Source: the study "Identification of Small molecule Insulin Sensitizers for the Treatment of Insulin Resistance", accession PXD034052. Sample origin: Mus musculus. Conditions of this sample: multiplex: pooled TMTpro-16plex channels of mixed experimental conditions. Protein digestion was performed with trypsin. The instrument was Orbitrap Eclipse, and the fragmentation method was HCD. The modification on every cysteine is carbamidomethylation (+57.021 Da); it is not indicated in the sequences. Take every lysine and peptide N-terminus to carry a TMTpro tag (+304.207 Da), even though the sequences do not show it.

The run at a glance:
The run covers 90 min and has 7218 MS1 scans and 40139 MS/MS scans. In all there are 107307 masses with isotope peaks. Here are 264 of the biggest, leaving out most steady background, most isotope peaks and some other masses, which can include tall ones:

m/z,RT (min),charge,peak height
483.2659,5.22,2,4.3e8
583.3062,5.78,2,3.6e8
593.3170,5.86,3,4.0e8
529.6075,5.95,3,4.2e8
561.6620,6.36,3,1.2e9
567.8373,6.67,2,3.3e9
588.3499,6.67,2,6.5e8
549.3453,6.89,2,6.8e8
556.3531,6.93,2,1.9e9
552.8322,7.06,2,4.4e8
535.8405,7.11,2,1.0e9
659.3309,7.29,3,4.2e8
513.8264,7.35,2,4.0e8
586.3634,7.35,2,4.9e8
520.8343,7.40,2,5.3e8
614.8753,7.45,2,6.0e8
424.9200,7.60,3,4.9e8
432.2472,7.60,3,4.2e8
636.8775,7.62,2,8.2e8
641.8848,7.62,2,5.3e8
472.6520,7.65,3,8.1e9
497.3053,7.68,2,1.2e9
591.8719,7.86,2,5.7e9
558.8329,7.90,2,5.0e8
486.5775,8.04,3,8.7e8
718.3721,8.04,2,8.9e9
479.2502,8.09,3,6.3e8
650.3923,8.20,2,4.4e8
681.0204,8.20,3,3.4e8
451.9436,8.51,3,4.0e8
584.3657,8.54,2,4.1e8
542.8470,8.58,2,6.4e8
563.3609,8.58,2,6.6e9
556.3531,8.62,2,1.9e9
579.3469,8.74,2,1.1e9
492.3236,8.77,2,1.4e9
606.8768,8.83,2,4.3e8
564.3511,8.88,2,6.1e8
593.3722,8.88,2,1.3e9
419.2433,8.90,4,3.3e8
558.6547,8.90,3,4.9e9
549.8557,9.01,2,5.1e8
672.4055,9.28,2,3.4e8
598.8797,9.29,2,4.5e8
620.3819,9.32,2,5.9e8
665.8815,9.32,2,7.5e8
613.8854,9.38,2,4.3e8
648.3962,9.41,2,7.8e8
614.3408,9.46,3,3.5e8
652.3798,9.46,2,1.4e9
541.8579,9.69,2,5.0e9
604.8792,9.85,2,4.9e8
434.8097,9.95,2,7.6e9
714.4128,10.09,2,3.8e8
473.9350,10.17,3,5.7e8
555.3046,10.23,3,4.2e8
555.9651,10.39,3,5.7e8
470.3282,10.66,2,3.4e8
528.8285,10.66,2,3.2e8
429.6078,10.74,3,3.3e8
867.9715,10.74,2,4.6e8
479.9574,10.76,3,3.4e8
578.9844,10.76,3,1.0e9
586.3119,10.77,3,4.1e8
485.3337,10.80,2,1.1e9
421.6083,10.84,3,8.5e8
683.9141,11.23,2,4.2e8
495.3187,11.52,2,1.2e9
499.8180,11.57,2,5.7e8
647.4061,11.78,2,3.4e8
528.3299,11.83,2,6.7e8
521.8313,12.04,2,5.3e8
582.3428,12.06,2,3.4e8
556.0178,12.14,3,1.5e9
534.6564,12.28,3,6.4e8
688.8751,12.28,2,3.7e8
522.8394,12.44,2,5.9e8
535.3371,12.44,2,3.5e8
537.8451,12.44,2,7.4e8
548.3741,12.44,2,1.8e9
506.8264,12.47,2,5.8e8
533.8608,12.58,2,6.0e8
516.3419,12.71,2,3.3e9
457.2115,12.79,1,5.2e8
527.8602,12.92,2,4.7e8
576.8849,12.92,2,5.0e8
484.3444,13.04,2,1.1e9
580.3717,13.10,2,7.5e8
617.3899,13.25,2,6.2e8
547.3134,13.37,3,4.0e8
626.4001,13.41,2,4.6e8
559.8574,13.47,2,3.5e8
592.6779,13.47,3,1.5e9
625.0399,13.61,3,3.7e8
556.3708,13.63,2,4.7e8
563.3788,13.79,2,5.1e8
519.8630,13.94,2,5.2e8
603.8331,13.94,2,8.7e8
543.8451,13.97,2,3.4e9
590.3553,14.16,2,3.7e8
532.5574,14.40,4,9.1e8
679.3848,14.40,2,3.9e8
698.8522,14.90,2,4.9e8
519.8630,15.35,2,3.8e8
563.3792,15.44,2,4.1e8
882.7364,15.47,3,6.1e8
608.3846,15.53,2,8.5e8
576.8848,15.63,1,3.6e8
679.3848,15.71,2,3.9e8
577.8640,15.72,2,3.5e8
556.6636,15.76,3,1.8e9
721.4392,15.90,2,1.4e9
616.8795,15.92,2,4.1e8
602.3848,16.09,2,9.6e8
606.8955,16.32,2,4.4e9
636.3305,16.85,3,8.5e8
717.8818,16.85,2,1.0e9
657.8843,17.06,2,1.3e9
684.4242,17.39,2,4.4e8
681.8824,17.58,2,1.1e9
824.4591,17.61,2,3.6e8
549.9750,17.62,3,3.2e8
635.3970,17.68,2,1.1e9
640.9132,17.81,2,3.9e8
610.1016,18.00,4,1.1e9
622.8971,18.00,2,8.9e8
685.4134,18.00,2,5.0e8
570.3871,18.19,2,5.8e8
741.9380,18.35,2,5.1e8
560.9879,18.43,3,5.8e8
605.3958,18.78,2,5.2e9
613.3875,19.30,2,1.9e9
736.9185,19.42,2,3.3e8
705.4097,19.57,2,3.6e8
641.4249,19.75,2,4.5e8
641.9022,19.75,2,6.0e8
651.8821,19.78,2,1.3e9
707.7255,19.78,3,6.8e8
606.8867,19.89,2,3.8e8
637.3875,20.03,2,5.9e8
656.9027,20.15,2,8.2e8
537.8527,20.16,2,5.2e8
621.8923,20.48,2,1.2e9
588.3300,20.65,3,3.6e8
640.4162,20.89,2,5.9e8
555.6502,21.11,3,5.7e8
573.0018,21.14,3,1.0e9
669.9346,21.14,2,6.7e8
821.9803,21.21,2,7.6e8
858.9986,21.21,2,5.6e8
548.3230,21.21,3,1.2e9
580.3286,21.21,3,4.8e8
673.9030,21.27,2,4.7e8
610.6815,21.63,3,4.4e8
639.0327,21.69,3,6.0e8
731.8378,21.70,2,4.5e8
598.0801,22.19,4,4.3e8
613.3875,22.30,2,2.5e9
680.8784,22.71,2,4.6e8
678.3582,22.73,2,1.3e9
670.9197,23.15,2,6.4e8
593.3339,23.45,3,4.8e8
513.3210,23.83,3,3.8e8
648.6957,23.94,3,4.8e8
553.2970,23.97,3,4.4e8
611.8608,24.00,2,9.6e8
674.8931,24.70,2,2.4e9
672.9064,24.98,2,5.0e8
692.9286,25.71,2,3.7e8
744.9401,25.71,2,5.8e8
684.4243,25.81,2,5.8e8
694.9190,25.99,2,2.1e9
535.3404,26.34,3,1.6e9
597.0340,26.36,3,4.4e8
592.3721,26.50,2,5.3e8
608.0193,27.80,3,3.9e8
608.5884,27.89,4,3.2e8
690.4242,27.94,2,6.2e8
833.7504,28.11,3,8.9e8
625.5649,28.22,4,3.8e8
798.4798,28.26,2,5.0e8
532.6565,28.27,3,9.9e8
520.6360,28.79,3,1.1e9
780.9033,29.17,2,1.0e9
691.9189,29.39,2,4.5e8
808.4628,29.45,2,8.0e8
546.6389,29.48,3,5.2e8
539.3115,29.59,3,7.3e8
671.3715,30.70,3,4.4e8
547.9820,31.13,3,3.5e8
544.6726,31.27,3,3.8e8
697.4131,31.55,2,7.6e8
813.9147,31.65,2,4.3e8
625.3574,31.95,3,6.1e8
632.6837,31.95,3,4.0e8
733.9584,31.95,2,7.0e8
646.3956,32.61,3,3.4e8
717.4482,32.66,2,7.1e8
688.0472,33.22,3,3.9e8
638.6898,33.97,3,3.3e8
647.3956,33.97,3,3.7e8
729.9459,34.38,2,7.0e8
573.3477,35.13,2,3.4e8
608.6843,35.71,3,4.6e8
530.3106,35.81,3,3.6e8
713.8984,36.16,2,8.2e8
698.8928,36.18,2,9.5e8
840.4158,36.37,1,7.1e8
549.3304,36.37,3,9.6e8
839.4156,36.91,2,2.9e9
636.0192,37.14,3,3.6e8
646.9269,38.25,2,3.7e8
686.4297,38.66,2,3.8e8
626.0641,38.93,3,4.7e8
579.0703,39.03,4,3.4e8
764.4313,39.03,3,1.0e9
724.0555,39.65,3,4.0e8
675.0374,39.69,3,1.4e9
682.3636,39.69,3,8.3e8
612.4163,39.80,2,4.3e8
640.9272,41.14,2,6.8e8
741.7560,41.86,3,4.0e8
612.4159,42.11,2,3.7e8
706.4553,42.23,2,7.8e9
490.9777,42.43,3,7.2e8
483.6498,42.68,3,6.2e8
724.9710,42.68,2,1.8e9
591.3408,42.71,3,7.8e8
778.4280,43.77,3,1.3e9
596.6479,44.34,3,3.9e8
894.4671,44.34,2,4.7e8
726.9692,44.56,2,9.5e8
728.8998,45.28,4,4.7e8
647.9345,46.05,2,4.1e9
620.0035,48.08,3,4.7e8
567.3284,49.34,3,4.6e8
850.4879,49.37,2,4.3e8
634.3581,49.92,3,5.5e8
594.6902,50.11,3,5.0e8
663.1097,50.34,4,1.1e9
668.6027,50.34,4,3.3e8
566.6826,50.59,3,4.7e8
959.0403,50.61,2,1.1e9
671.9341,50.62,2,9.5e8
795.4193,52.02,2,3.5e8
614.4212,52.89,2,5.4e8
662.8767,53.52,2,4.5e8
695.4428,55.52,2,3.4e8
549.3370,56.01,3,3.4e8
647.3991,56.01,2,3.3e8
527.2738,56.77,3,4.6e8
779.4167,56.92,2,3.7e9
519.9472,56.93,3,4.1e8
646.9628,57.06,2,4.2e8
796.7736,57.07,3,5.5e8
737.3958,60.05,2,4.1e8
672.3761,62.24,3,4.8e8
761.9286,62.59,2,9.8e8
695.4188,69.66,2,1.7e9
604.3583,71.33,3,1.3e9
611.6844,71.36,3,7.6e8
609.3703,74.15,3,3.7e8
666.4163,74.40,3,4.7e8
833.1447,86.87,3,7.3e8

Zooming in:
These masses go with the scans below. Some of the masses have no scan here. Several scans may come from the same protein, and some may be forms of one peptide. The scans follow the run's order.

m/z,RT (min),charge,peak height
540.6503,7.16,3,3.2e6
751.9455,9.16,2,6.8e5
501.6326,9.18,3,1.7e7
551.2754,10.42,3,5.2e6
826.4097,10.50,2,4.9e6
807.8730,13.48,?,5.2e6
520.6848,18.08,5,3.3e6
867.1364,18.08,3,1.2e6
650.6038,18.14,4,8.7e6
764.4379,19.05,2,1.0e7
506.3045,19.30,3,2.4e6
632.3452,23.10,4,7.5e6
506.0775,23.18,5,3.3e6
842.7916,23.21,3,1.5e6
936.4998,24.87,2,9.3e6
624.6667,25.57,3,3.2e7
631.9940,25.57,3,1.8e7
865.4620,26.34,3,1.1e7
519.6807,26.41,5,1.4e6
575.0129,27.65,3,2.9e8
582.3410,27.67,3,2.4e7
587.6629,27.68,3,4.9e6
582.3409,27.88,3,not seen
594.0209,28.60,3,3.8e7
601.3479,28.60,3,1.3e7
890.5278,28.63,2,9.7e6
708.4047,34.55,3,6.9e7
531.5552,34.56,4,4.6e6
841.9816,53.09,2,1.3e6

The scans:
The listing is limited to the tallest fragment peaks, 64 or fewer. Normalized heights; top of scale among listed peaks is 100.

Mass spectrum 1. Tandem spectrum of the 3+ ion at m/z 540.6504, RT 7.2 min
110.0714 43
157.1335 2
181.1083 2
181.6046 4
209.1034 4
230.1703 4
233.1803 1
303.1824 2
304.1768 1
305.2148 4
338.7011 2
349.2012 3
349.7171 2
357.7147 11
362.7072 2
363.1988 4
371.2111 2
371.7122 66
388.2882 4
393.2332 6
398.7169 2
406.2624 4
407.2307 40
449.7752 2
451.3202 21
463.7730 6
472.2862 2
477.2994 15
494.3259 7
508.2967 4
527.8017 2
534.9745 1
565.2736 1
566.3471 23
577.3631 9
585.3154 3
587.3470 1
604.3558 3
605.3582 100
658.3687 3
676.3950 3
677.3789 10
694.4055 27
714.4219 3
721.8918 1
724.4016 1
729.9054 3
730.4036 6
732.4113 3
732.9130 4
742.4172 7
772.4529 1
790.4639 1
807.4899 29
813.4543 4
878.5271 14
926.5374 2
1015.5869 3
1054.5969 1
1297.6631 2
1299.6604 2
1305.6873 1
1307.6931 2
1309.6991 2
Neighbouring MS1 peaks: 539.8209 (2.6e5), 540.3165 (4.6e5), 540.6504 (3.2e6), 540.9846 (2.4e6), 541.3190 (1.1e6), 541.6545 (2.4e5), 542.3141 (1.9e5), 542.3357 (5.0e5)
Ions assigned:
451.32 → y1
566.35 → y2
694.41 → y3
807.49 → y4
878.53 → y5
1015.59 → y6
508.30 → y6^2+
406.26 → b1
477.30 → b2
605.36 → b3
742.42 → b4
371.71 → b4^2+
813.45 → b5
407.23 → b5^2+
926.54 → b6
463.77 → b6^2+
1054.60 → b7
527.80 → b7^2+
585.32 → b8^2+
676.40 → y3-18
677.38 → y3-17
338.70 → y3-18^2+
790.46 → y4-17
587.35 → b3-18
724.40 → b4-18
362.71 → b4-18^2+
363.20 → b4-17^2+
398.72 → b5-17^2+
577.36 → a3
714.42 → a4
534.97 → precursor-17^3+
181.11 → internal-HA-28
209.10 → internal-HA
110.07 → imm(H)
305.21 → tag ion
Putative IDs: {"TAQHALQDK": "99%"}

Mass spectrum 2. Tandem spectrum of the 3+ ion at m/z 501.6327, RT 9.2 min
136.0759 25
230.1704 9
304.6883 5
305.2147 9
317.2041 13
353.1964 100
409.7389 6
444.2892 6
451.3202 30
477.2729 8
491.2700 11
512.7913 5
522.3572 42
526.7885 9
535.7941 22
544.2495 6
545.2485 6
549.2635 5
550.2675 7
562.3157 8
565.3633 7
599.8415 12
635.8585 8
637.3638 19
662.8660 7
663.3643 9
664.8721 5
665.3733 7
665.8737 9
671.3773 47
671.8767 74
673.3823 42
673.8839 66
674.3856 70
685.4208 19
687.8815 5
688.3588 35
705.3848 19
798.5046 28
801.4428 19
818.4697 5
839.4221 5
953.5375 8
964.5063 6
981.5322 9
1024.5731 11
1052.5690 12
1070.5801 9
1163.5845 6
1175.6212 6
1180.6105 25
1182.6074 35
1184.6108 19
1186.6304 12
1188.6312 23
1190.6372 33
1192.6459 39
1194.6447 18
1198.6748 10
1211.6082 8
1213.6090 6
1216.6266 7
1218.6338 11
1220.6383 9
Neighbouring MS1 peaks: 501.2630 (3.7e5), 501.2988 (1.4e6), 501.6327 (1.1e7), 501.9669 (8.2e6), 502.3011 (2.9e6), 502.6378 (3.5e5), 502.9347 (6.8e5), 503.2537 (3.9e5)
Ions assigned:
451.32 → y1
522.36 → y2
685.42 → y3
798.50 → y4
705.38 → b3
353.20 → b3^2+
818.47 → b4
409.74 → b4^2+
981.53 → b5
491.27 → b5^2+
1052.57 → b6
526.79 → b6^2+
1024.57 → y6-18
688.36 → b3-17
801.44 → b4-17
964.51 → b5-17
953.54 → a5
136.08 → imm(Y)
305.21 → tag ion
Putative IDs: {"REDLYAK": "90%"}

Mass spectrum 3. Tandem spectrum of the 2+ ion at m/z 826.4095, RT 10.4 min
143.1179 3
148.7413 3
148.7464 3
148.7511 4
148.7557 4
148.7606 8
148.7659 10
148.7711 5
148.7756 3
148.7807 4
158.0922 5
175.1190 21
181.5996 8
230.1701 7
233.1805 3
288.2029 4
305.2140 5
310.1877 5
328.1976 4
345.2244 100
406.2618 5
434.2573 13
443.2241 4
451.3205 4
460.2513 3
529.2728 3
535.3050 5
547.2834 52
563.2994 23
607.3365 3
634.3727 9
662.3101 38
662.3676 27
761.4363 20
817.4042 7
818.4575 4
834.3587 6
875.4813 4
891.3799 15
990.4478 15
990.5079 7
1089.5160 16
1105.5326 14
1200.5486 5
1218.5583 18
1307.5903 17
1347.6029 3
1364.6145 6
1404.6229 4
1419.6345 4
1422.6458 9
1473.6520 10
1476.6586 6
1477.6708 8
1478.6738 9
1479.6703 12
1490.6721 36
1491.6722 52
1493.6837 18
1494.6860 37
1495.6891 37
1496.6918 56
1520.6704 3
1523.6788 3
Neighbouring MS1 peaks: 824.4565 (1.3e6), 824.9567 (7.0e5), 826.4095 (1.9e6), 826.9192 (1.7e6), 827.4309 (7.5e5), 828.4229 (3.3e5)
Ions assigned:
175.12 → y1
288.20 → y2
345.22 → y3
460.25 → y4
547.28 → y5
662.31 → y6
834.36 → y8
891.38 → y9
990.45 → y10
1089.52 → y11
1218.56 → y12
434.26 → b1
563.30 → b2
662.37 → b3
761.44 → b4
818.46 → b5
875.48 → b6
990.51 → b7
1105.53 → b8
1307.59 → b10
1364.61 → b11
158.09 → y1-17
328.20 → y3-17
443.22 → y4-17
529.27 → y5-18
1200.55 → y12-18
406.26 → a1
535.31 → a2
634.37 → a3
817.40 → precursor-18^2+
305.21 → tag ion
Putative IDs: {"EEVVGGDDSDGLR": "99%"}

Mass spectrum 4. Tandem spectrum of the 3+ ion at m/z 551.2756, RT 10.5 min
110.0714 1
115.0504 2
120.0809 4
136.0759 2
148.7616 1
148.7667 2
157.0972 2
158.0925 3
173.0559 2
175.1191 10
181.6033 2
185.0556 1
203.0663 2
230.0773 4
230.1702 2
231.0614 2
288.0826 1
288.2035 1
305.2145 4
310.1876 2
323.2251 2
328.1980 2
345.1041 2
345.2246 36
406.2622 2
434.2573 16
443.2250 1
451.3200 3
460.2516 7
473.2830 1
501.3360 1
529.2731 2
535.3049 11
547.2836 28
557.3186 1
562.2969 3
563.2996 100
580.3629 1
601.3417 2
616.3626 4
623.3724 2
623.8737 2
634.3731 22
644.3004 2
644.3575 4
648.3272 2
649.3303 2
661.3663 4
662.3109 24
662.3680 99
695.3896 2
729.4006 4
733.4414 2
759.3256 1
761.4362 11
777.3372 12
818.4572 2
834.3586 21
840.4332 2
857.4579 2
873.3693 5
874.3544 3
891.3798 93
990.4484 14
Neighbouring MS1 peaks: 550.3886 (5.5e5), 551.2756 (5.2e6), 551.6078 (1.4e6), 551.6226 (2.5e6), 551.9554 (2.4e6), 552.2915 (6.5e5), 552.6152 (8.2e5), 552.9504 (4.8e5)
Same neutral mass as scan 3, in a different charge state and at about the same time. Shared peaks include scan 3's y2, y3, y4, y5, y6, y8, y9 and y10.
Ions assigned:
175.12 → y1
288.20 → y2
345.22 → y3
460.25 → y4
547.28 → y5
662.31 → y6
777.34 → y7
834.36 → y8
891.38 → y9
990.45 → y10
434.26 → b1
563.30 → b2
662.37 → b3
761.44 → b4
818.46 → b5
158.09 → y1-17
328.20 → y3-17
443.23 → y4-17
529.27 → y5-18
644.30 → y6-18
759.33 → y7-18
873.37 → y9-18
874.35 → y9-17
644.36 → b3-18
406.26 → a1
535.30 → a2
634.37 → a3
733.44 → a4
115.05 → internal-GG
157.10 → internal-VG
173.06 → internal-GD
185.06 → internal-DS-18
203.07 → internal-DS
230.08 → internal-GGD
231.06 → internal-DD
288.08 → internal-GDD
345.10 → internal-GGDD
305.21 → tag ion
Putative IDs: {"EEVVGGDDSDGLR": "99%"}

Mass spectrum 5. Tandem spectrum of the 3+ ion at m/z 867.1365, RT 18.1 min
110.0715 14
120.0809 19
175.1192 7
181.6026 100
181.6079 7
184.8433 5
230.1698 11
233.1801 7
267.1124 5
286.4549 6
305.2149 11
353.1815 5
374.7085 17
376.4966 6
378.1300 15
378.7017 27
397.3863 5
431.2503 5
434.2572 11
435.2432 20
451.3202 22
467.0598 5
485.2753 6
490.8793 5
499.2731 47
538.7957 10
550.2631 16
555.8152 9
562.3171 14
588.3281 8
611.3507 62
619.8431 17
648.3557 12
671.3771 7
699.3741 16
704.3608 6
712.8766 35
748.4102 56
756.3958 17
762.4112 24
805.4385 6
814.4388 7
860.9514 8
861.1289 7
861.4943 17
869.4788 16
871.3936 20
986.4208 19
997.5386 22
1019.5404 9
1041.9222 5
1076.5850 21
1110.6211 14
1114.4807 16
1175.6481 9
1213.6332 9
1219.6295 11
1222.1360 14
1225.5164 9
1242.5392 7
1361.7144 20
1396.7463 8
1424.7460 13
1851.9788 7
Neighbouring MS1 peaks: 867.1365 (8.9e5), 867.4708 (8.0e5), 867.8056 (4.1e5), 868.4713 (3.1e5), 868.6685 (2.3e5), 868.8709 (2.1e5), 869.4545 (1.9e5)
Ions assigned:
451.32 → y1
611.35 → y2
748.41 → y3
374.71 → y3^2+
861.49 → y4
431.25 → y4^2+
1076.59 → y6
538.80 → y6^2+
1175.65 → y7
588.33 → y7^2+
1361.71 → y9
1019.54 → y15^2+
434.26 → b1
562.32 → b2
699.37 → b3
756.40 → b4
378.70 → b4^2+
869.48 → b5
435.24 → b5^2+
997.54 → b6
499.27 → b6^2+
1110.62 → b7
555.82 → b7^2+
619.84 → b8^2+
648.36 → b9^2+
1424.75 → b10
712.88 → b10^2+
762.41 → b11^2+
1851.98 → b14
704.36 → b10-17^2+
860.95 → b13-18^2+
671.38 → a3
1396.75 → a10
861.13 → precursor-18^3+
110.07 → imm(H)
305.21 → tag ion
Putative IDs: {"EQHGLQLQGEVSQLHCK": "99%"}

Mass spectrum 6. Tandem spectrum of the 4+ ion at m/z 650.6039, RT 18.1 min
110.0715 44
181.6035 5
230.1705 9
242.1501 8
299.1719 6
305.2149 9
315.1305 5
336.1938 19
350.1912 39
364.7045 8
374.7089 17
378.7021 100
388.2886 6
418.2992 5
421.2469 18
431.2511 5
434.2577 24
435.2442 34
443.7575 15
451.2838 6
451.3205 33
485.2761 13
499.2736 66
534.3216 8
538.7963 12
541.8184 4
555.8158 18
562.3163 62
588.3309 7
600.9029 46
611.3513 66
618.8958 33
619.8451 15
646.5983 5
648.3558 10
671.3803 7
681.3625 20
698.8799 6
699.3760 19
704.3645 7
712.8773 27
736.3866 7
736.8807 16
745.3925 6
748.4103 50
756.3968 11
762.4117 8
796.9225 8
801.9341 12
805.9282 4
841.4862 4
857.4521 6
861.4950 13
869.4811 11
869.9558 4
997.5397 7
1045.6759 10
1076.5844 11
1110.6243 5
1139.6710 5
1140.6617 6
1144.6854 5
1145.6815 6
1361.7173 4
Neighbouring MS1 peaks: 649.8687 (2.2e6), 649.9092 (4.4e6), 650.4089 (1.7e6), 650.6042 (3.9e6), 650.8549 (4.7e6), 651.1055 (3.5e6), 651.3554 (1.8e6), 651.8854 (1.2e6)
Same neutral mass as scan 5, at another charge and at about the same time. The peaks in common include scan 5's y3, y3^2+, y4, y4^2+, y6, y6^2+, y7^2+ and y9.
Ions assigned:
451.32 → y1
611.35 → y2
748.41 → y3
374.71 → y3^2+
861.50 → y4
431.25 → y4^2+
1076.58 → y6
538.80 → y6^2+
588.33 → y7^2+
1361.72 → y9
681.36 → y9^2+
745.39 → y10^2+
801.93 → y11^2+
434.26 → b1
562.32 → b2
699.38 → b3
350.19 → b3^2+
756.40 → b4
378.70 → b4^2+
869.48 → b5
435.24 → b5^2+
997.54 → b6
499.27 → b6^2+
1110.62 → b7
555.82 → b7^2+
619.85 → b8^2+
648.36 → b9^2+
712.88 → b10^2+
762.41 → b11^2+
805.93 → b12^2+
869.96 → b13^2+
736.39 → y10-18^2+
736.88 → y10-17^2+
857.45 → y12-17^2+
704.36 → b10-17^2+
796.92 → b12-18^2+
534.32 → a2
671.38 → a3
841.49 → a5
242.15 → internal-LQ
299.17 → internal-GLQ
315.13 → internal-QGE
110.07 → imm(H)
305.21 → tag ion
Putative IDs: {"EQHGLQLQGEVSQLHCK": "99%"}

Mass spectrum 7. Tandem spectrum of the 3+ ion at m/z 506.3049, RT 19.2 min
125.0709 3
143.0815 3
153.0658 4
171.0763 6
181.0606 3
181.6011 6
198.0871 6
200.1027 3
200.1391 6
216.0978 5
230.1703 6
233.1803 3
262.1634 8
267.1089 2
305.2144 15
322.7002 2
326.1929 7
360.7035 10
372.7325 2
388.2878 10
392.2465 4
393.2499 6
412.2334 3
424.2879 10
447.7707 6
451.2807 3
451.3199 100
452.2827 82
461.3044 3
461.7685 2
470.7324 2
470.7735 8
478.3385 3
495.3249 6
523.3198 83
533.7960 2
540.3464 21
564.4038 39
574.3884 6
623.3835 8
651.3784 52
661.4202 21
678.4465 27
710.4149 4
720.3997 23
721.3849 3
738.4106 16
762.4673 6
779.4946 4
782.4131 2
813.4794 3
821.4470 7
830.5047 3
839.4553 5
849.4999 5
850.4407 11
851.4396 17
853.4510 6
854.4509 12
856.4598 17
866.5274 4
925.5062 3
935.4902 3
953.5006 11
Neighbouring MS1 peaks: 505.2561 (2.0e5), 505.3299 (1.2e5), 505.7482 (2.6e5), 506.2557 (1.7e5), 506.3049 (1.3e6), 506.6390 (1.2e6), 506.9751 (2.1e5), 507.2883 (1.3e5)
Ions assigned:
451.32 → y1
564.40 → y2
678.45 → y3
779.49 → y4
866.53 → y5
452.28 → b1
523.32 → b2
651.38 → b3
738.41 → b4
839.46 → b5
953.50 → b6
661.42 → y3-17
762.47 → y4-17
849.50 → y5-17
720.40 → b4-18
721.38 → b4-17
821.45 → b5-18
935.49 → b6-18
424.29 → a1
495.32 → a2
623.38 → a3
710.41 → a4
925.51 → a6
198.09 → internal-QS-18
200.10 → internal-AQ
216.10 → internal-QS
305.21 → tag ion
Putative IDs: {"FAQSTNLK": "99%"}

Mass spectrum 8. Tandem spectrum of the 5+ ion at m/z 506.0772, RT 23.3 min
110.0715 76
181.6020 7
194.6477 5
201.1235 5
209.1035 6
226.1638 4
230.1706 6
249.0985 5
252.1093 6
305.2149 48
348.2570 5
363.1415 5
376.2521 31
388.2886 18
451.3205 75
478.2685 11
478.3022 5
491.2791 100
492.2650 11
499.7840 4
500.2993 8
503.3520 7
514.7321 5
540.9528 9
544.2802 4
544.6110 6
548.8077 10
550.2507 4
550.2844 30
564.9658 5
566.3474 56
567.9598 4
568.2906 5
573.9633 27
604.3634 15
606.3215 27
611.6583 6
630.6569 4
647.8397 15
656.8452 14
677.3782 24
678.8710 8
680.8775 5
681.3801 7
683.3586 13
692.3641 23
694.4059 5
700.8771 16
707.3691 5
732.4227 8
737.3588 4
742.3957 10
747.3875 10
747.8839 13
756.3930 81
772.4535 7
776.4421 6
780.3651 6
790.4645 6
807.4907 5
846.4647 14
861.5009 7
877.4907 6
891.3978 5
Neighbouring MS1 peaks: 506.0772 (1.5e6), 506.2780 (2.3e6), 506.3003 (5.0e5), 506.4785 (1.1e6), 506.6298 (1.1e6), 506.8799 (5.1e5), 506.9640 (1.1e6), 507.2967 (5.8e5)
Relative to scan 1, this peptide measures about 906.42 Da heavier. The peaks in common include that scan's y1, y2, y3 and y4.
Ions assigned:
451.32 → y1
226.16 → y1^2+
566.35 → y2
694.41 → y3
807.49 → y4
376.25 → b1
491.28 → b2
604.36 → b3
732.42 → b4
846.46 → b5
492.27 → b6^2+
548.81 → b7^2+
606.32 → b8^2+
656.85 → b9^2+
692.36 → b10^2+
756.39 → b11^2+
550.28 → b12^3+
573.96 → b13^3+
611.66 → b14^3+
677.38 → y3-17
790.46 → y4-17
861.50 → y5-17
499.78 → y6-17^2+
707.37 → y10-17^2+
647.84 → b9-18^2+
683.36 → b10-18^2+
747.39 → b11-18^2+
747.88 → b11-17^2+
348.26 → a1
209.10 → internal-HA
252.11 → internal-NH
110.07 → imm(H)
305.21 → tag ion
Putative IDs: {"ADLQNHLDTAQHALQDK": "99%"}

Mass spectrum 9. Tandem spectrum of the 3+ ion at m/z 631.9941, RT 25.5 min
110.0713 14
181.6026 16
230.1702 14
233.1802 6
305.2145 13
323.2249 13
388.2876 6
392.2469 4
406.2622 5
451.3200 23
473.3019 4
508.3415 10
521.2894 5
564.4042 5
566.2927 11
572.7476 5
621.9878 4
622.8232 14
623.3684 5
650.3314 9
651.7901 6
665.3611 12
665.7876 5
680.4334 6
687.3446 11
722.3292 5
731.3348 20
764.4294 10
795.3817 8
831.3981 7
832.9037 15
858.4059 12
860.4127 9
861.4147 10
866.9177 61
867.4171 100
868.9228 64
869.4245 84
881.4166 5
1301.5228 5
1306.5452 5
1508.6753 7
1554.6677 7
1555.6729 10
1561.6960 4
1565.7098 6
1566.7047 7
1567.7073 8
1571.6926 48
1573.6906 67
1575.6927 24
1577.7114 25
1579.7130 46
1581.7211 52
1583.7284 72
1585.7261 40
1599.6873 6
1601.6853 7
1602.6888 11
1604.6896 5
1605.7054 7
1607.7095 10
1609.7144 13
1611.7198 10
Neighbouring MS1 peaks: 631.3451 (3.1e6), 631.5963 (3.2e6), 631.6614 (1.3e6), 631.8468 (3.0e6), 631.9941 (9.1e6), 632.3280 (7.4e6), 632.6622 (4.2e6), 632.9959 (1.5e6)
Ions assigned: no assignments
Putative IDs: unidentified

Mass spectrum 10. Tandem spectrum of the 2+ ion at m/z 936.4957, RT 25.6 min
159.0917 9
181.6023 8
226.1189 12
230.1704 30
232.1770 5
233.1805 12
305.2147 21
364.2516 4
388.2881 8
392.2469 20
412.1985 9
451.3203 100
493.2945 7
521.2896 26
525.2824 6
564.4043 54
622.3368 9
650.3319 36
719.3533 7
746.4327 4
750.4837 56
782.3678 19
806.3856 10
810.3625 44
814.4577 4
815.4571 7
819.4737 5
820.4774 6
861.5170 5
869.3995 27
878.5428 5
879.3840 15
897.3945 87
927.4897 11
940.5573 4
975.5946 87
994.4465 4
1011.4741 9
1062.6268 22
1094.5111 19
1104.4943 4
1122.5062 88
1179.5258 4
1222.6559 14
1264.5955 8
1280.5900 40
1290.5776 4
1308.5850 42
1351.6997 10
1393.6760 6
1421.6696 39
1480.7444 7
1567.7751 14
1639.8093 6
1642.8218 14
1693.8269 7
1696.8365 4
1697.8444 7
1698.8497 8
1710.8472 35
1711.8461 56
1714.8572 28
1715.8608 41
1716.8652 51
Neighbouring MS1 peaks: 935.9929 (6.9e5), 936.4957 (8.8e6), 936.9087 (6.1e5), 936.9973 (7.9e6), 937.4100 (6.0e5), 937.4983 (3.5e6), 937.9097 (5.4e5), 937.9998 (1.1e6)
Ions assigned:
451.32 → y1
564.40 → y2
750.48 → y3
878.54 → y4
975.59 → y5
1062.63 → y6
1222.66 → y7
1351.70 → y8
1480.74 → y9
392.25 → b1
521.29 → b2
650.33 → b3
810.36 → b4
897.39 → b5
994.45 → b6
1122.51 → b7
1308.59 → b8
1421.67 → b9
861.52 → y4-17
879.38 → b5-18
1104.49 → b7-18
1290.58 → b8-18
364.25 → a1
493.29 → a2
622.34 → a3
782.37 → a4
869.40 → a5
1094.51 → a7
1280.59 → a8
1393.68 → a9
927.49 → precursor-18^2+
226.12 → internal-PQ
412.20 → internal-PQW
525.28 → internal-PQWL
159.09 → imm(W)
305.21 → tag ion
Putative IDs: {"SEECSPQWLK": "99%"}

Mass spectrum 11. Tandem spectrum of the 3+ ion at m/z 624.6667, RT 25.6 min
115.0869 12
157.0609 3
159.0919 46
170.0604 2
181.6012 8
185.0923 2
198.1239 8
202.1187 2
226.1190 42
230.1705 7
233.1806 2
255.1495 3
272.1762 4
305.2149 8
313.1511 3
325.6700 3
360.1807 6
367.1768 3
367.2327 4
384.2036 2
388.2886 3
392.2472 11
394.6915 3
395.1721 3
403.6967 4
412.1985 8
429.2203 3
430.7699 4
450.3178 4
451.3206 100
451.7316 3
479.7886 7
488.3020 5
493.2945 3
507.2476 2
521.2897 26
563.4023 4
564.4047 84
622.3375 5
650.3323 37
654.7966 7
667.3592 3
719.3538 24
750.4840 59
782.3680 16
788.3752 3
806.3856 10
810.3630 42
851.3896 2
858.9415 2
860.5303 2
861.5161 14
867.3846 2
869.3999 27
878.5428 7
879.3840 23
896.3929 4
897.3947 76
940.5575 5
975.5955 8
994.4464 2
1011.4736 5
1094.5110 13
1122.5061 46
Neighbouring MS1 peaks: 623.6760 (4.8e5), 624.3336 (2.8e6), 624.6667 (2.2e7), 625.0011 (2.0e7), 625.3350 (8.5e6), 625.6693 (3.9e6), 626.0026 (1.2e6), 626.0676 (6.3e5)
The same neutral mass as scan 10, at another charge and at about the same time. The peaks in common include that scan's b5, b6, b7, y1, y2, y3, y4 and y5.
Ions assigned:
451.32 → y1
564.40 → y2
750.48 → y3
878.54 → y4
975.60 → y5
488.30 → y5^2+
392.25 → b1
521.29 → b2
650.33 → b3
810.36 → b4
897.39 → b5
994.45 → b6
1122.51 → b7
367.23 → y3-17^2+
860.53 → y4-18
861.52 → y4-17
479.79 → y5-17^2+
879.38 → b5-18
493.29 → a2
622.34 → a3
782.37 → a4
869.40 → a5
1094.51 → a7
185.09 → internal-SP
198.12 → internal-PQ-28
226.12 → internal-PQ
313.15 → internal-SPQ
412.20 → internal-PQW
159.09 → imm(W)
305.21 → tag ion
Putative IDs: {"SEECSPQWLK": "99%"}

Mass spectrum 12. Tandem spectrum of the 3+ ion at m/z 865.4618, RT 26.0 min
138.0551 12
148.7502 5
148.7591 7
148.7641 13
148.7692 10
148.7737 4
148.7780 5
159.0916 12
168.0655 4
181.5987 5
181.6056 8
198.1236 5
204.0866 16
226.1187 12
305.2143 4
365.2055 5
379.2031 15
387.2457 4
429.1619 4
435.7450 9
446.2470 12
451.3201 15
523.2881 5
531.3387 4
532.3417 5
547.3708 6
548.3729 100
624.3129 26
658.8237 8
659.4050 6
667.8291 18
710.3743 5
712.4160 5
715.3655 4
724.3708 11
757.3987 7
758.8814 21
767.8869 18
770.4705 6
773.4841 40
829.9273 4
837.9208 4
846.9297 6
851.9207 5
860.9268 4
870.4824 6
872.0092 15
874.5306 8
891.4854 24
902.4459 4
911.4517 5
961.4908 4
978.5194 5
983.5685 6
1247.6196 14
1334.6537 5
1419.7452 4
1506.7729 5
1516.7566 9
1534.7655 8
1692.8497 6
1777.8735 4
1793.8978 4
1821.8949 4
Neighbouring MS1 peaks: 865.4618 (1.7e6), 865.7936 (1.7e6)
Ions assigned:
451.32 → y1
548.37 → y2
773.48 → y4
387.25 → y4^2+
874.53 → y5
891.49 → b5
446.25 → b5^2+
978.52 → b6
1247.62 → b9
624.31 → b9^2+
1334.65 → b10
667.83 → b10^2+
724.37 → b11^2+
1534.77 → b12
767.89 → b12^2+
860.93 → b13^2+
1821.89 → b14
911.45 → b14^2+
659.41 → y3-17
961.49 → b6-17
658.82 → b10-18^2+
715.37 → b11-18^2+
1516.76 → b12-18
758.88 → b12-18^2+
851.92 → b13-18^2+
902.45 → b14-18^2+
1506.77 → a12
1793.90 → a14
198.12 → internal-PQ-28
226.12 → internal-PQ
159.09 → imm(W)
305.21 → tag ion
Putative IDs: {"RSEVDSPGDSLSWTPQPK": "99%"}

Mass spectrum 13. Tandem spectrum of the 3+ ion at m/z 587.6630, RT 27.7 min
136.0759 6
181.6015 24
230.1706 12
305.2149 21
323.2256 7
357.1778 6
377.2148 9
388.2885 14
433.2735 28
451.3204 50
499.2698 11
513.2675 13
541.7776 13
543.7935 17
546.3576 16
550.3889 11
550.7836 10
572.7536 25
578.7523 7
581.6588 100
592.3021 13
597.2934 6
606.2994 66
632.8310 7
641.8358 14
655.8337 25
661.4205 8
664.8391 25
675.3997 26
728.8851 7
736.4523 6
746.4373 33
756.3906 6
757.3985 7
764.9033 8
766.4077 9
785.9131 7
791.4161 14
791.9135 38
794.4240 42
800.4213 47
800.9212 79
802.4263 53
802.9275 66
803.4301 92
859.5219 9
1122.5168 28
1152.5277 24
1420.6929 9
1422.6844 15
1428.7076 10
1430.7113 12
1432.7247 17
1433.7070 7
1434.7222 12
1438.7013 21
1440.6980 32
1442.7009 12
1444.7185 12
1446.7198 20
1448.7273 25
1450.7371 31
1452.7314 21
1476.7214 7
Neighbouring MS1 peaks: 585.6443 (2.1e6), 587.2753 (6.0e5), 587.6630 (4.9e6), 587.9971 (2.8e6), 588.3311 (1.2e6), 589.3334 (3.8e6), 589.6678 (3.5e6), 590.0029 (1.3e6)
Ions assigned: no assignments
Putative IDs: none found

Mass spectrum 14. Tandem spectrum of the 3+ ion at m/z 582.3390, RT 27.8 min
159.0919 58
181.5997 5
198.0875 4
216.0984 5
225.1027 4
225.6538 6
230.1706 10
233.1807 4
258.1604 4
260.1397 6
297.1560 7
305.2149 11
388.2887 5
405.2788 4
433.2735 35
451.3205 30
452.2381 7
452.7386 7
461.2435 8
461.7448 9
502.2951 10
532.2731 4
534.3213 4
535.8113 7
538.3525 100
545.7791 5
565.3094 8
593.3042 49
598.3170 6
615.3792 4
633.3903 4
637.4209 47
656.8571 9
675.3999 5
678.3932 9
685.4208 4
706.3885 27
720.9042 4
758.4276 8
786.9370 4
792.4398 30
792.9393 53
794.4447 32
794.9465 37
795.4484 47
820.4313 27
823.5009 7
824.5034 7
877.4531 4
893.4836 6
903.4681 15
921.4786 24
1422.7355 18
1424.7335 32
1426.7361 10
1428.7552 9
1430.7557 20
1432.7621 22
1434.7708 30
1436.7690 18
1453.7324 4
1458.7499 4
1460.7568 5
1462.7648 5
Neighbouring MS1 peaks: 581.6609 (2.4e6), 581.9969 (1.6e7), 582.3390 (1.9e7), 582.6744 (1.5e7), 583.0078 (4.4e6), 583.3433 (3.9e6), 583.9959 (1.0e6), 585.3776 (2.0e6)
Ions assigned: no assignments
Putative IDs: unidentified

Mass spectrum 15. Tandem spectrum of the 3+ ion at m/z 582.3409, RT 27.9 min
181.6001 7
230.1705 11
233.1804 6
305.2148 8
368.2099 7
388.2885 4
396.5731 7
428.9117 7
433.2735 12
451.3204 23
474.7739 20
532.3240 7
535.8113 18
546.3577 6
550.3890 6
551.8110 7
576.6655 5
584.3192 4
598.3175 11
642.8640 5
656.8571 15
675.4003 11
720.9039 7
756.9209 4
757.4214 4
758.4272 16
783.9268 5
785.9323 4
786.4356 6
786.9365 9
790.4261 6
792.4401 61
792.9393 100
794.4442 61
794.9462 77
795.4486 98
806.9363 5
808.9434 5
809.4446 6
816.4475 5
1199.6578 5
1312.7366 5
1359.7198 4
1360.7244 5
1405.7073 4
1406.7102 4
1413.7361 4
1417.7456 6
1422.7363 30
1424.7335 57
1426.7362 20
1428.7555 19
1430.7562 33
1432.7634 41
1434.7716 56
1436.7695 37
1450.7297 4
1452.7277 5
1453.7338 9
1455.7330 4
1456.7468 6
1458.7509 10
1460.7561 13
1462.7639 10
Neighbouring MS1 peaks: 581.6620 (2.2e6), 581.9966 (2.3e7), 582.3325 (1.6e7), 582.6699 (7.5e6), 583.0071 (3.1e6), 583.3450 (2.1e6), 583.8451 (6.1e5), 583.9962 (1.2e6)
Ions assigned:
451.32 → y1
550.39 → y2
535.81 → y7^2+
1199.66 → y8
1312.74 → y9
433.27 → b1
546.36 → b2
675.40 → b3
576.67 → precursor-17^3+
305.21 → tag ion
Putative IDs: {"QIEALQGEVK, carrying a sodium ion in place of a proton (+21.982 Da) at an undetermined site": "40%", "other": "60%"}

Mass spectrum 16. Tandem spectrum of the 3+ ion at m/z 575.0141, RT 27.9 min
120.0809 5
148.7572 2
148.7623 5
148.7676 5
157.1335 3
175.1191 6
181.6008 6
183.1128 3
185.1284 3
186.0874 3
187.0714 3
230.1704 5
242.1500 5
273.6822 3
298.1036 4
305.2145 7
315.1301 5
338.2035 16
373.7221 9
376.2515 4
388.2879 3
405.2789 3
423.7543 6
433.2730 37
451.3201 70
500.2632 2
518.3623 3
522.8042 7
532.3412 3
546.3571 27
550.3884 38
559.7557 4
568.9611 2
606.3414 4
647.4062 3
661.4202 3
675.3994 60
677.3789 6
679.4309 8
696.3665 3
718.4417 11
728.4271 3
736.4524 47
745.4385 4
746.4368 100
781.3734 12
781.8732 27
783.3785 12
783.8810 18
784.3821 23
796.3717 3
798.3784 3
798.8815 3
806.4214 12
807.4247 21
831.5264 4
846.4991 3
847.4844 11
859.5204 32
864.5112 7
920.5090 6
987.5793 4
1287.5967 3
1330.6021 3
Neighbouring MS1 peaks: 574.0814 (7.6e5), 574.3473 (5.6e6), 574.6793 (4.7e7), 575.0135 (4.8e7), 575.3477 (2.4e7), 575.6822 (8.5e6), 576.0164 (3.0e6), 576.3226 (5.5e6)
Ions assigned:
451.32 → y1
550.39 → y2
679.43 → y3
736.45 → y4
864.51 → y5
433.27 → b1
546.36 → b2
675.40 → b3
746.44 → b4
859.52 → b5
987.58 → b6
661.42 → y3-18
718.44 → y4-18
846.50 → y5-18
847.48 → y5-17
423.75 → y5-18^2+
728.43 → b4-18
405.28 → a1
518.36 → a2
647.41 → a3
831.53 → a5
157.13 → internal-AL-28
185.13 → internal-AL
186.09 → internal-QG
187.07 → internal-GE
242.15 → internal-LQ
315.13 → internal-QGE
305.21 → tag ion
Putative IDs: {"QIEALQGEVK": "99%"}

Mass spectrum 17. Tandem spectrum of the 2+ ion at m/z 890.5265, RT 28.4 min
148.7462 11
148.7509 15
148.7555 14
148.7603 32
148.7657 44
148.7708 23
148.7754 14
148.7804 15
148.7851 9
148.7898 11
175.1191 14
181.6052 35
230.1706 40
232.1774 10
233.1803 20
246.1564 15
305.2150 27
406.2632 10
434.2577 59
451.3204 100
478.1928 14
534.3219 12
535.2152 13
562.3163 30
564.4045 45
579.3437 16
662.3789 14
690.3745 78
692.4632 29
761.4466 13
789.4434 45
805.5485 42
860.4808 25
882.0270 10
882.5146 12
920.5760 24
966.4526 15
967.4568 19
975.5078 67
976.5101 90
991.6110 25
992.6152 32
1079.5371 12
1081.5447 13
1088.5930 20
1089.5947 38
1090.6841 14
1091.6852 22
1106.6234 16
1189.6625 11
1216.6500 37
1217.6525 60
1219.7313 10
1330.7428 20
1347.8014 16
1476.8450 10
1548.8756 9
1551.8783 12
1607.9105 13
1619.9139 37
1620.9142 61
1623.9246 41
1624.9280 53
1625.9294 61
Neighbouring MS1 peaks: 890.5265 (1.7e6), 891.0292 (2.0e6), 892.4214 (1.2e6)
Ions assigned:
451.32 → y1
564.40 → y2
692.46 → y3
805.55 → y4
920.58 → y5
991.61 → y6
1090.68 → y7
434.26 → b1
562.32 → b2
690.37 → b3
789.44 → b4
860.48 → b5
975.51 → b6
1088.59 → b7
1216.65 → b8
406.26 → a1
534.32 → a2
662.38 → a3
761.45 → a4
305.22 → tag ion
Putative IDs: {"EQQVADLQLK": "99%"}

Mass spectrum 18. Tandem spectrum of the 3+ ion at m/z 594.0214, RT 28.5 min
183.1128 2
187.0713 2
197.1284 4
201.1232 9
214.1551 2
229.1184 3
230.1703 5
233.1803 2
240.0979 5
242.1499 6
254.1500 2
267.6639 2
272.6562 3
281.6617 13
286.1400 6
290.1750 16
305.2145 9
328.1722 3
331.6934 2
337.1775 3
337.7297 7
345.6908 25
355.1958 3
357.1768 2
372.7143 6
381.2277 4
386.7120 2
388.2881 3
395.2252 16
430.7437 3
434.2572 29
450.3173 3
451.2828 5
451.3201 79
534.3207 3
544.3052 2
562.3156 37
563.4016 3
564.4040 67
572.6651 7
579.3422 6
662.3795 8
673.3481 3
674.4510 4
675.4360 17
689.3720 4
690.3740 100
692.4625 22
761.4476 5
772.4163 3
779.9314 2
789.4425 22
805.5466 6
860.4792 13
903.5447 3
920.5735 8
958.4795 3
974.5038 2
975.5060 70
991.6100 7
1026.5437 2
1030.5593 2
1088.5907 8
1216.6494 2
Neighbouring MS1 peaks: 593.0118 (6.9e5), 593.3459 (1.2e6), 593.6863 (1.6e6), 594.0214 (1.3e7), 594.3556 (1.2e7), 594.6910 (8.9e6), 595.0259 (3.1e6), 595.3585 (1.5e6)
Same neutral mass as scan 17, at another charge and at about the same time. Shared peaks include scan 17's b7, b8, y1, y2, y3, y4, y5 and y6.
Ions assigned:
451.32 → y1
564.40 → y2
692.46 → y3
805.55 → y4
920.57 → y5
991.61 → y6
434.26 → b1
562.32 → b2
690.37 → b3
789.44 → b4
860.48 → b5
975.51 → b6
1088.59 → b7
1216.65 → b8
674.45 → y3-18
675.44 → y3-17
903.54 → y5-17
544.31 → b2-18
673.35 → b3-17
772.42 → b4-17
958.48 → b6-17
534.32 → a2
662.38 → a3
761.45 → a4
187.07 → internal-AD
201.12 → internal-DL-28
214.16 → internal-LQ-28
229.12 → internal-DL
242.15 → internal-LQ
286.14 → internal-VAD
357.18 → internal-DLQ
305.21 → tag ion
Putative IDs: {"EQQVADLQLK": "99%"}

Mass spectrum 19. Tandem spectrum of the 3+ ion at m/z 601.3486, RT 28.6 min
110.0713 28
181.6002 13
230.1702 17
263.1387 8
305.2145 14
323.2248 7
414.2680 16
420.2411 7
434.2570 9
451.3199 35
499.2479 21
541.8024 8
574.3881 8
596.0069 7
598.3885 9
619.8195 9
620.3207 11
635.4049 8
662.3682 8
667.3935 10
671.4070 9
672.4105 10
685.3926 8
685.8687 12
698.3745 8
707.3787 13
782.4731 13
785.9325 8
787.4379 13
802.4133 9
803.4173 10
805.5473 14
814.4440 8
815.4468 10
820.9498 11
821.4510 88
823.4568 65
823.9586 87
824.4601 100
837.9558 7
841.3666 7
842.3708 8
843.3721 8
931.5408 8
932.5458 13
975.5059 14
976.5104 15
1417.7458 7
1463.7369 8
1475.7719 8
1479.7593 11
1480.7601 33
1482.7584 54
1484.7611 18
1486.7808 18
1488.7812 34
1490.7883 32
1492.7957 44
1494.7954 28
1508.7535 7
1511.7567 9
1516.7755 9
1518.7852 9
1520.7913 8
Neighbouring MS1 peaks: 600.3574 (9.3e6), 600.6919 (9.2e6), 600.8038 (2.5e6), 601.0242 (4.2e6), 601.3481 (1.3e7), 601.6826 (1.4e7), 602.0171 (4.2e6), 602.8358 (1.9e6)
Ions assigned:
451.32 → y1
805.55 → y4
434.26 → b1
662.37 → a3
305.21 → tag ion
Putative IDs: {"EQQVADLQLK with a sodium ion in place of a proton (+21.982 Da); the site is not settled": "30%", "other": "70%"}

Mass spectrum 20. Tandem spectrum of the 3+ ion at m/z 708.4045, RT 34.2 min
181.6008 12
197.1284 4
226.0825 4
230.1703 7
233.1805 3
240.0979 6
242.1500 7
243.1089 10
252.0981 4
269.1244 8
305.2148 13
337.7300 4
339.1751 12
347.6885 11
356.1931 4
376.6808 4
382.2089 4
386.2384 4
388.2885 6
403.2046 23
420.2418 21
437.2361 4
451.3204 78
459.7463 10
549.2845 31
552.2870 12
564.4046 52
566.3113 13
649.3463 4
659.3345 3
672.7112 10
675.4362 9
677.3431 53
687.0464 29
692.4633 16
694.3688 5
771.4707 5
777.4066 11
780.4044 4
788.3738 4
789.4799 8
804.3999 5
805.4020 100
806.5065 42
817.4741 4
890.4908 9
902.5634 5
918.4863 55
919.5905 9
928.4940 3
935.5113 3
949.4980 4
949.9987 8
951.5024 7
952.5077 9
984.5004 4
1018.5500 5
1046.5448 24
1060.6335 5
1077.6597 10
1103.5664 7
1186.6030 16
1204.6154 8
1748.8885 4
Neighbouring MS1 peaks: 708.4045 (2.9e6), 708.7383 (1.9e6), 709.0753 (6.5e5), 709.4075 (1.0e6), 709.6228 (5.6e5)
Ions assigned:
451.32 → y1
564.40 → y2
692.46 → y3
806.51 → y4
919.59 → y5
1077.66 → y7
420.24 → b1
549.28 → b2
677.34 → b3
805.40 → b4
918.49 → b5
1046.54 → b6
1103.57 → b7
1204.62 → b8
675.44 → y3-17
789.48 → y4-17
902.56 → y5-17
1060.63 → y7-17
659.33 → b3-18
788.37 → b4-17
1186.60 → b8-18
649.35 → a3
777.41 → a4
890.49 → a5
1018.55 → a6
242.15 → internal-QL
243.11 → internal-NQ
356.19 → internal-INQ
305.21 → tag ion
Putative IDs: {"DEQQLQGTINQLK": "99%"}

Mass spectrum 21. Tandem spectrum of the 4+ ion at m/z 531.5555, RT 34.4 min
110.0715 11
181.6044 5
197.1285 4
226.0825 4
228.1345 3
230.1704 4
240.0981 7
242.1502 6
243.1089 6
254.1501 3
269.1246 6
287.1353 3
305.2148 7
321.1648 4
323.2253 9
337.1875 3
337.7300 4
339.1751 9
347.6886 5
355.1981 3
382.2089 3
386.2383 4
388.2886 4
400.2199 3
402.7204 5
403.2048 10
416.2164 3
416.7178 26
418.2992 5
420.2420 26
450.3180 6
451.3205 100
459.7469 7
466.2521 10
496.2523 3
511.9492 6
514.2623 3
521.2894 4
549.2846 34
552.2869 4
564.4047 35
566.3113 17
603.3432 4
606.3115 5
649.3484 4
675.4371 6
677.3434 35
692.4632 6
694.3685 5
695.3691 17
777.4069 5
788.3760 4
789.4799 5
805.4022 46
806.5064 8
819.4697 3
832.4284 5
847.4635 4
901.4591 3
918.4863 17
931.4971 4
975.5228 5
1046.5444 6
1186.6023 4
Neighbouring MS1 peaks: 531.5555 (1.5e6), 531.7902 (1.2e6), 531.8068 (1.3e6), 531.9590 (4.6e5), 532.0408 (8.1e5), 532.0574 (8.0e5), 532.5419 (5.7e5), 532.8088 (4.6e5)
Same neutral mass as scan 20, in a different charge state and at about the same time. Shared peaks include that scan's b3, b4, b5, b6, y1, y2, y3 and y4.
Ions assigned:
451.32 → y1
564.40 → y2
692.46 → y3
806.51 → y4
420.24 → b1
549.28 → b2
677.34 → b3
805.40 → b4
918.49 → b5
1046.54 → b6
675.44 → y3-17
789.48 → y4-17
788.38 → b4-17
901.46 → b5-17
1186.60 → b8-18
521.29 → a2
649.35 → a3
777.41 → a4
228.13 → internal-IN
242.15 → internal-QL
243.11 → internal-NQ
269.12 → internal-QGT-18
287.14 → internal-QGT
400.22 → internal-LQGT
305.21 → tag ion
Putative IDs: {"DEQQLQGTINQLK": "99%"}

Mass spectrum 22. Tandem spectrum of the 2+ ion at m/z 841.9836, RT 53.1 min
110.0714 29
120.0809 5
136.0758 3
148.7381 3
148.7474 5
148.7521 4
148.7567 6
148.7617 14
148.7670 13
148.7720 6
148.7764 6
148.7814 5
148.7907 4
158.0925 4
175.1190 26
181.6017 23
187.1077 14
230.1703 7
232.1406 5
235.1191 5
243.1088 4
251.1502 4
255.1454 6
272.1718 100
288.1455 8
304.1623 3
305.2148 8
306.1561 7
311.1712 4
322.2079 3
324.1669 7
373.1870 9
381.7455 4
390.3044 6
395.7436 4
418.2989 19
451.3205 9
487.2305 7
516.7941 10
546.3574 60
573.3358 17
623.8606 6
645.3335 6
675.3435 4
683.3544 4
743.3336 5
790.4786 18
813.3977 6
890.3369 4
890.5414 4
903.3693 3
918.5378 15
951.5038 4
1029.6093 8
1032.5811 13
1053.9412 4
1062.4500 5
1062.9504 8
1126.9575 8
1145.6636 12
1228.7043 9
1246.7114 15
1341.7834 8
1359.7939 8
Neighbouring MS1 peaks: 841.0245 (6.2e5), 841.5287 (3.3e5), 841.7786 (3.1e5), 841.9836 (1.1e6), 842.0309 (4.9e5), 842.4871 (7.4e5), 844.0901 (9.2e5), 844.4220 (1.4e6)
Ions assigned:
187.11 → y2
324.17 → y3
418.30 → b1
546.36 → b2
790.48 → b4
918.54 → b5
1032.58 → b6
1145.66 → b7
1246.71 → b8
1359.79 → b9
306.16 → y3-18
1228.70 → b8-18
1341.78 → b9-18
390.30 → a1
890.54 → a5
373.19 → internal-QPF
487.23 → internal-PFQN
110.07 → imm(H)
120.08 → imm(F)
305.21 → tag ion
Putative IDs: {"IQPFQNLTLHPA": "99%"}

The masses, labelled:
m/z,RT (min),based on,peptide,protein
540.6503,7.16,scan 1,TAQHALQDK,Eea1
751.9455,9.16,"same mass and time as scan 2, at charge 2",REDLYAK,Eea1
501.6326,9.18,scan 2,REDLYAK,Eea1
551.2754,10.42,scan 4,EEVVGGDDSDGLR,Yy1
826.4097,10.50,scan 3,EEVVGGDDSDGLR,Yy1
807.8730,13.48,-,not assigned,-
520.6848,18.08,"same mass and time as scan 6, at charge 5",EQHGLQLQGEVSQLHCK,Eea1
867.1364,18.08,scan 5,EQHGLQLQGEVSQLHCK,Eea1
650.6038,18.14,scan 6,EQHGLQLQGEVSQLHCK,Eea1
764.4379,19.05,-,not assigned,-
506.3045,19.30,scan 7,FAQSTNLK,Yy1 (or a close relative)
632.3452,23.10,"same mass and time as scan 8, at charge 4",ADLQNHLDTAQHALQDK,Eea1
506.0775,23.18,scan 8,ADLQNHLDTAQHALQDK,Eea1
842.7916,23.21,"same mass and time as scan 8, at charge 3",ADLQNHLDTAQHALQDK,Eea1
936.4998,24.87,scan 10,SEECSPQWLK,Kiaa1671
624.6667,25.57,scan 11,SEECSPQWLK,Kiaa1671
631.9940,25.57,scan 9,not assigned,-
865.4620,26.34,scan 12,RSEVDSPGDSLSWTPQPK,Kiaa1671
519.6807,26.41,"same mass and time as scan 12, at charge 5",RSEVDSPGDSLSWTPQPK,Kiaa1671
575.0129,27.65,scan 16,QIEALQGEVK,Eea1
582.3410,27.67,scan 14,not assigned,-
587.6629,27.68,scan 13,not assigned,-
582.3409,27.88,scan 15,QIEALQGEVK with a sodium ion in place of a proton (+21.982 Da) (unlocalised) (only a guess),"Eea1, if the peptide is right"
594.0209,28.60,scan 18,EQQVADLQLK,Eea1
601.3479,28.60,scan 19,"EQQVADLQLK plus a sodium ion in place of a proton (+21.982 Da), site not determined (only a guess)","Eea1, if the peptide is right"
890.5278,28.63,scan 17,EQQVADLQLK,Eea1
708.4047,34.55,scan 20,DEQQLQGTINQLK,Eea1
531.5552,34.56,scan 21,DEQQLQGTINQLK,Eea1
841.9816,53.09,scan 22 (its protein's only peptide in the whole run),IQPFQNLTLHPA,Bcat2 (rests on one peptide)

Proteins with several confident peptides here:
- Scans 1, 2, 5, 6, 8, 16, 17, 18, 20 and 21: 7 peptides of Early endosome antigen 1 (Eea1, Q8BL66). These scans cover residues 406-422, 452-461, 546-552, 663-679, 953-965 and 974-983 of its 1411 residues. Scans 15 and 19 may belong here too.
- Scans 3, 4 and 7: 2 peptides of Transcriptional repressor protein YY1 (Yy1, Q00899). These scans cover residues 112-124 and 394-401 of its 414 residues. 1 of the peptides could also come from a close relative.
- Scans 10, 11 and 12: 2 peptides of Uncharacterized protein KIAA1671 (Kiaa1671, Q8BRV5). These scans cover residues 241-258 and 284-293 of its 308 residues.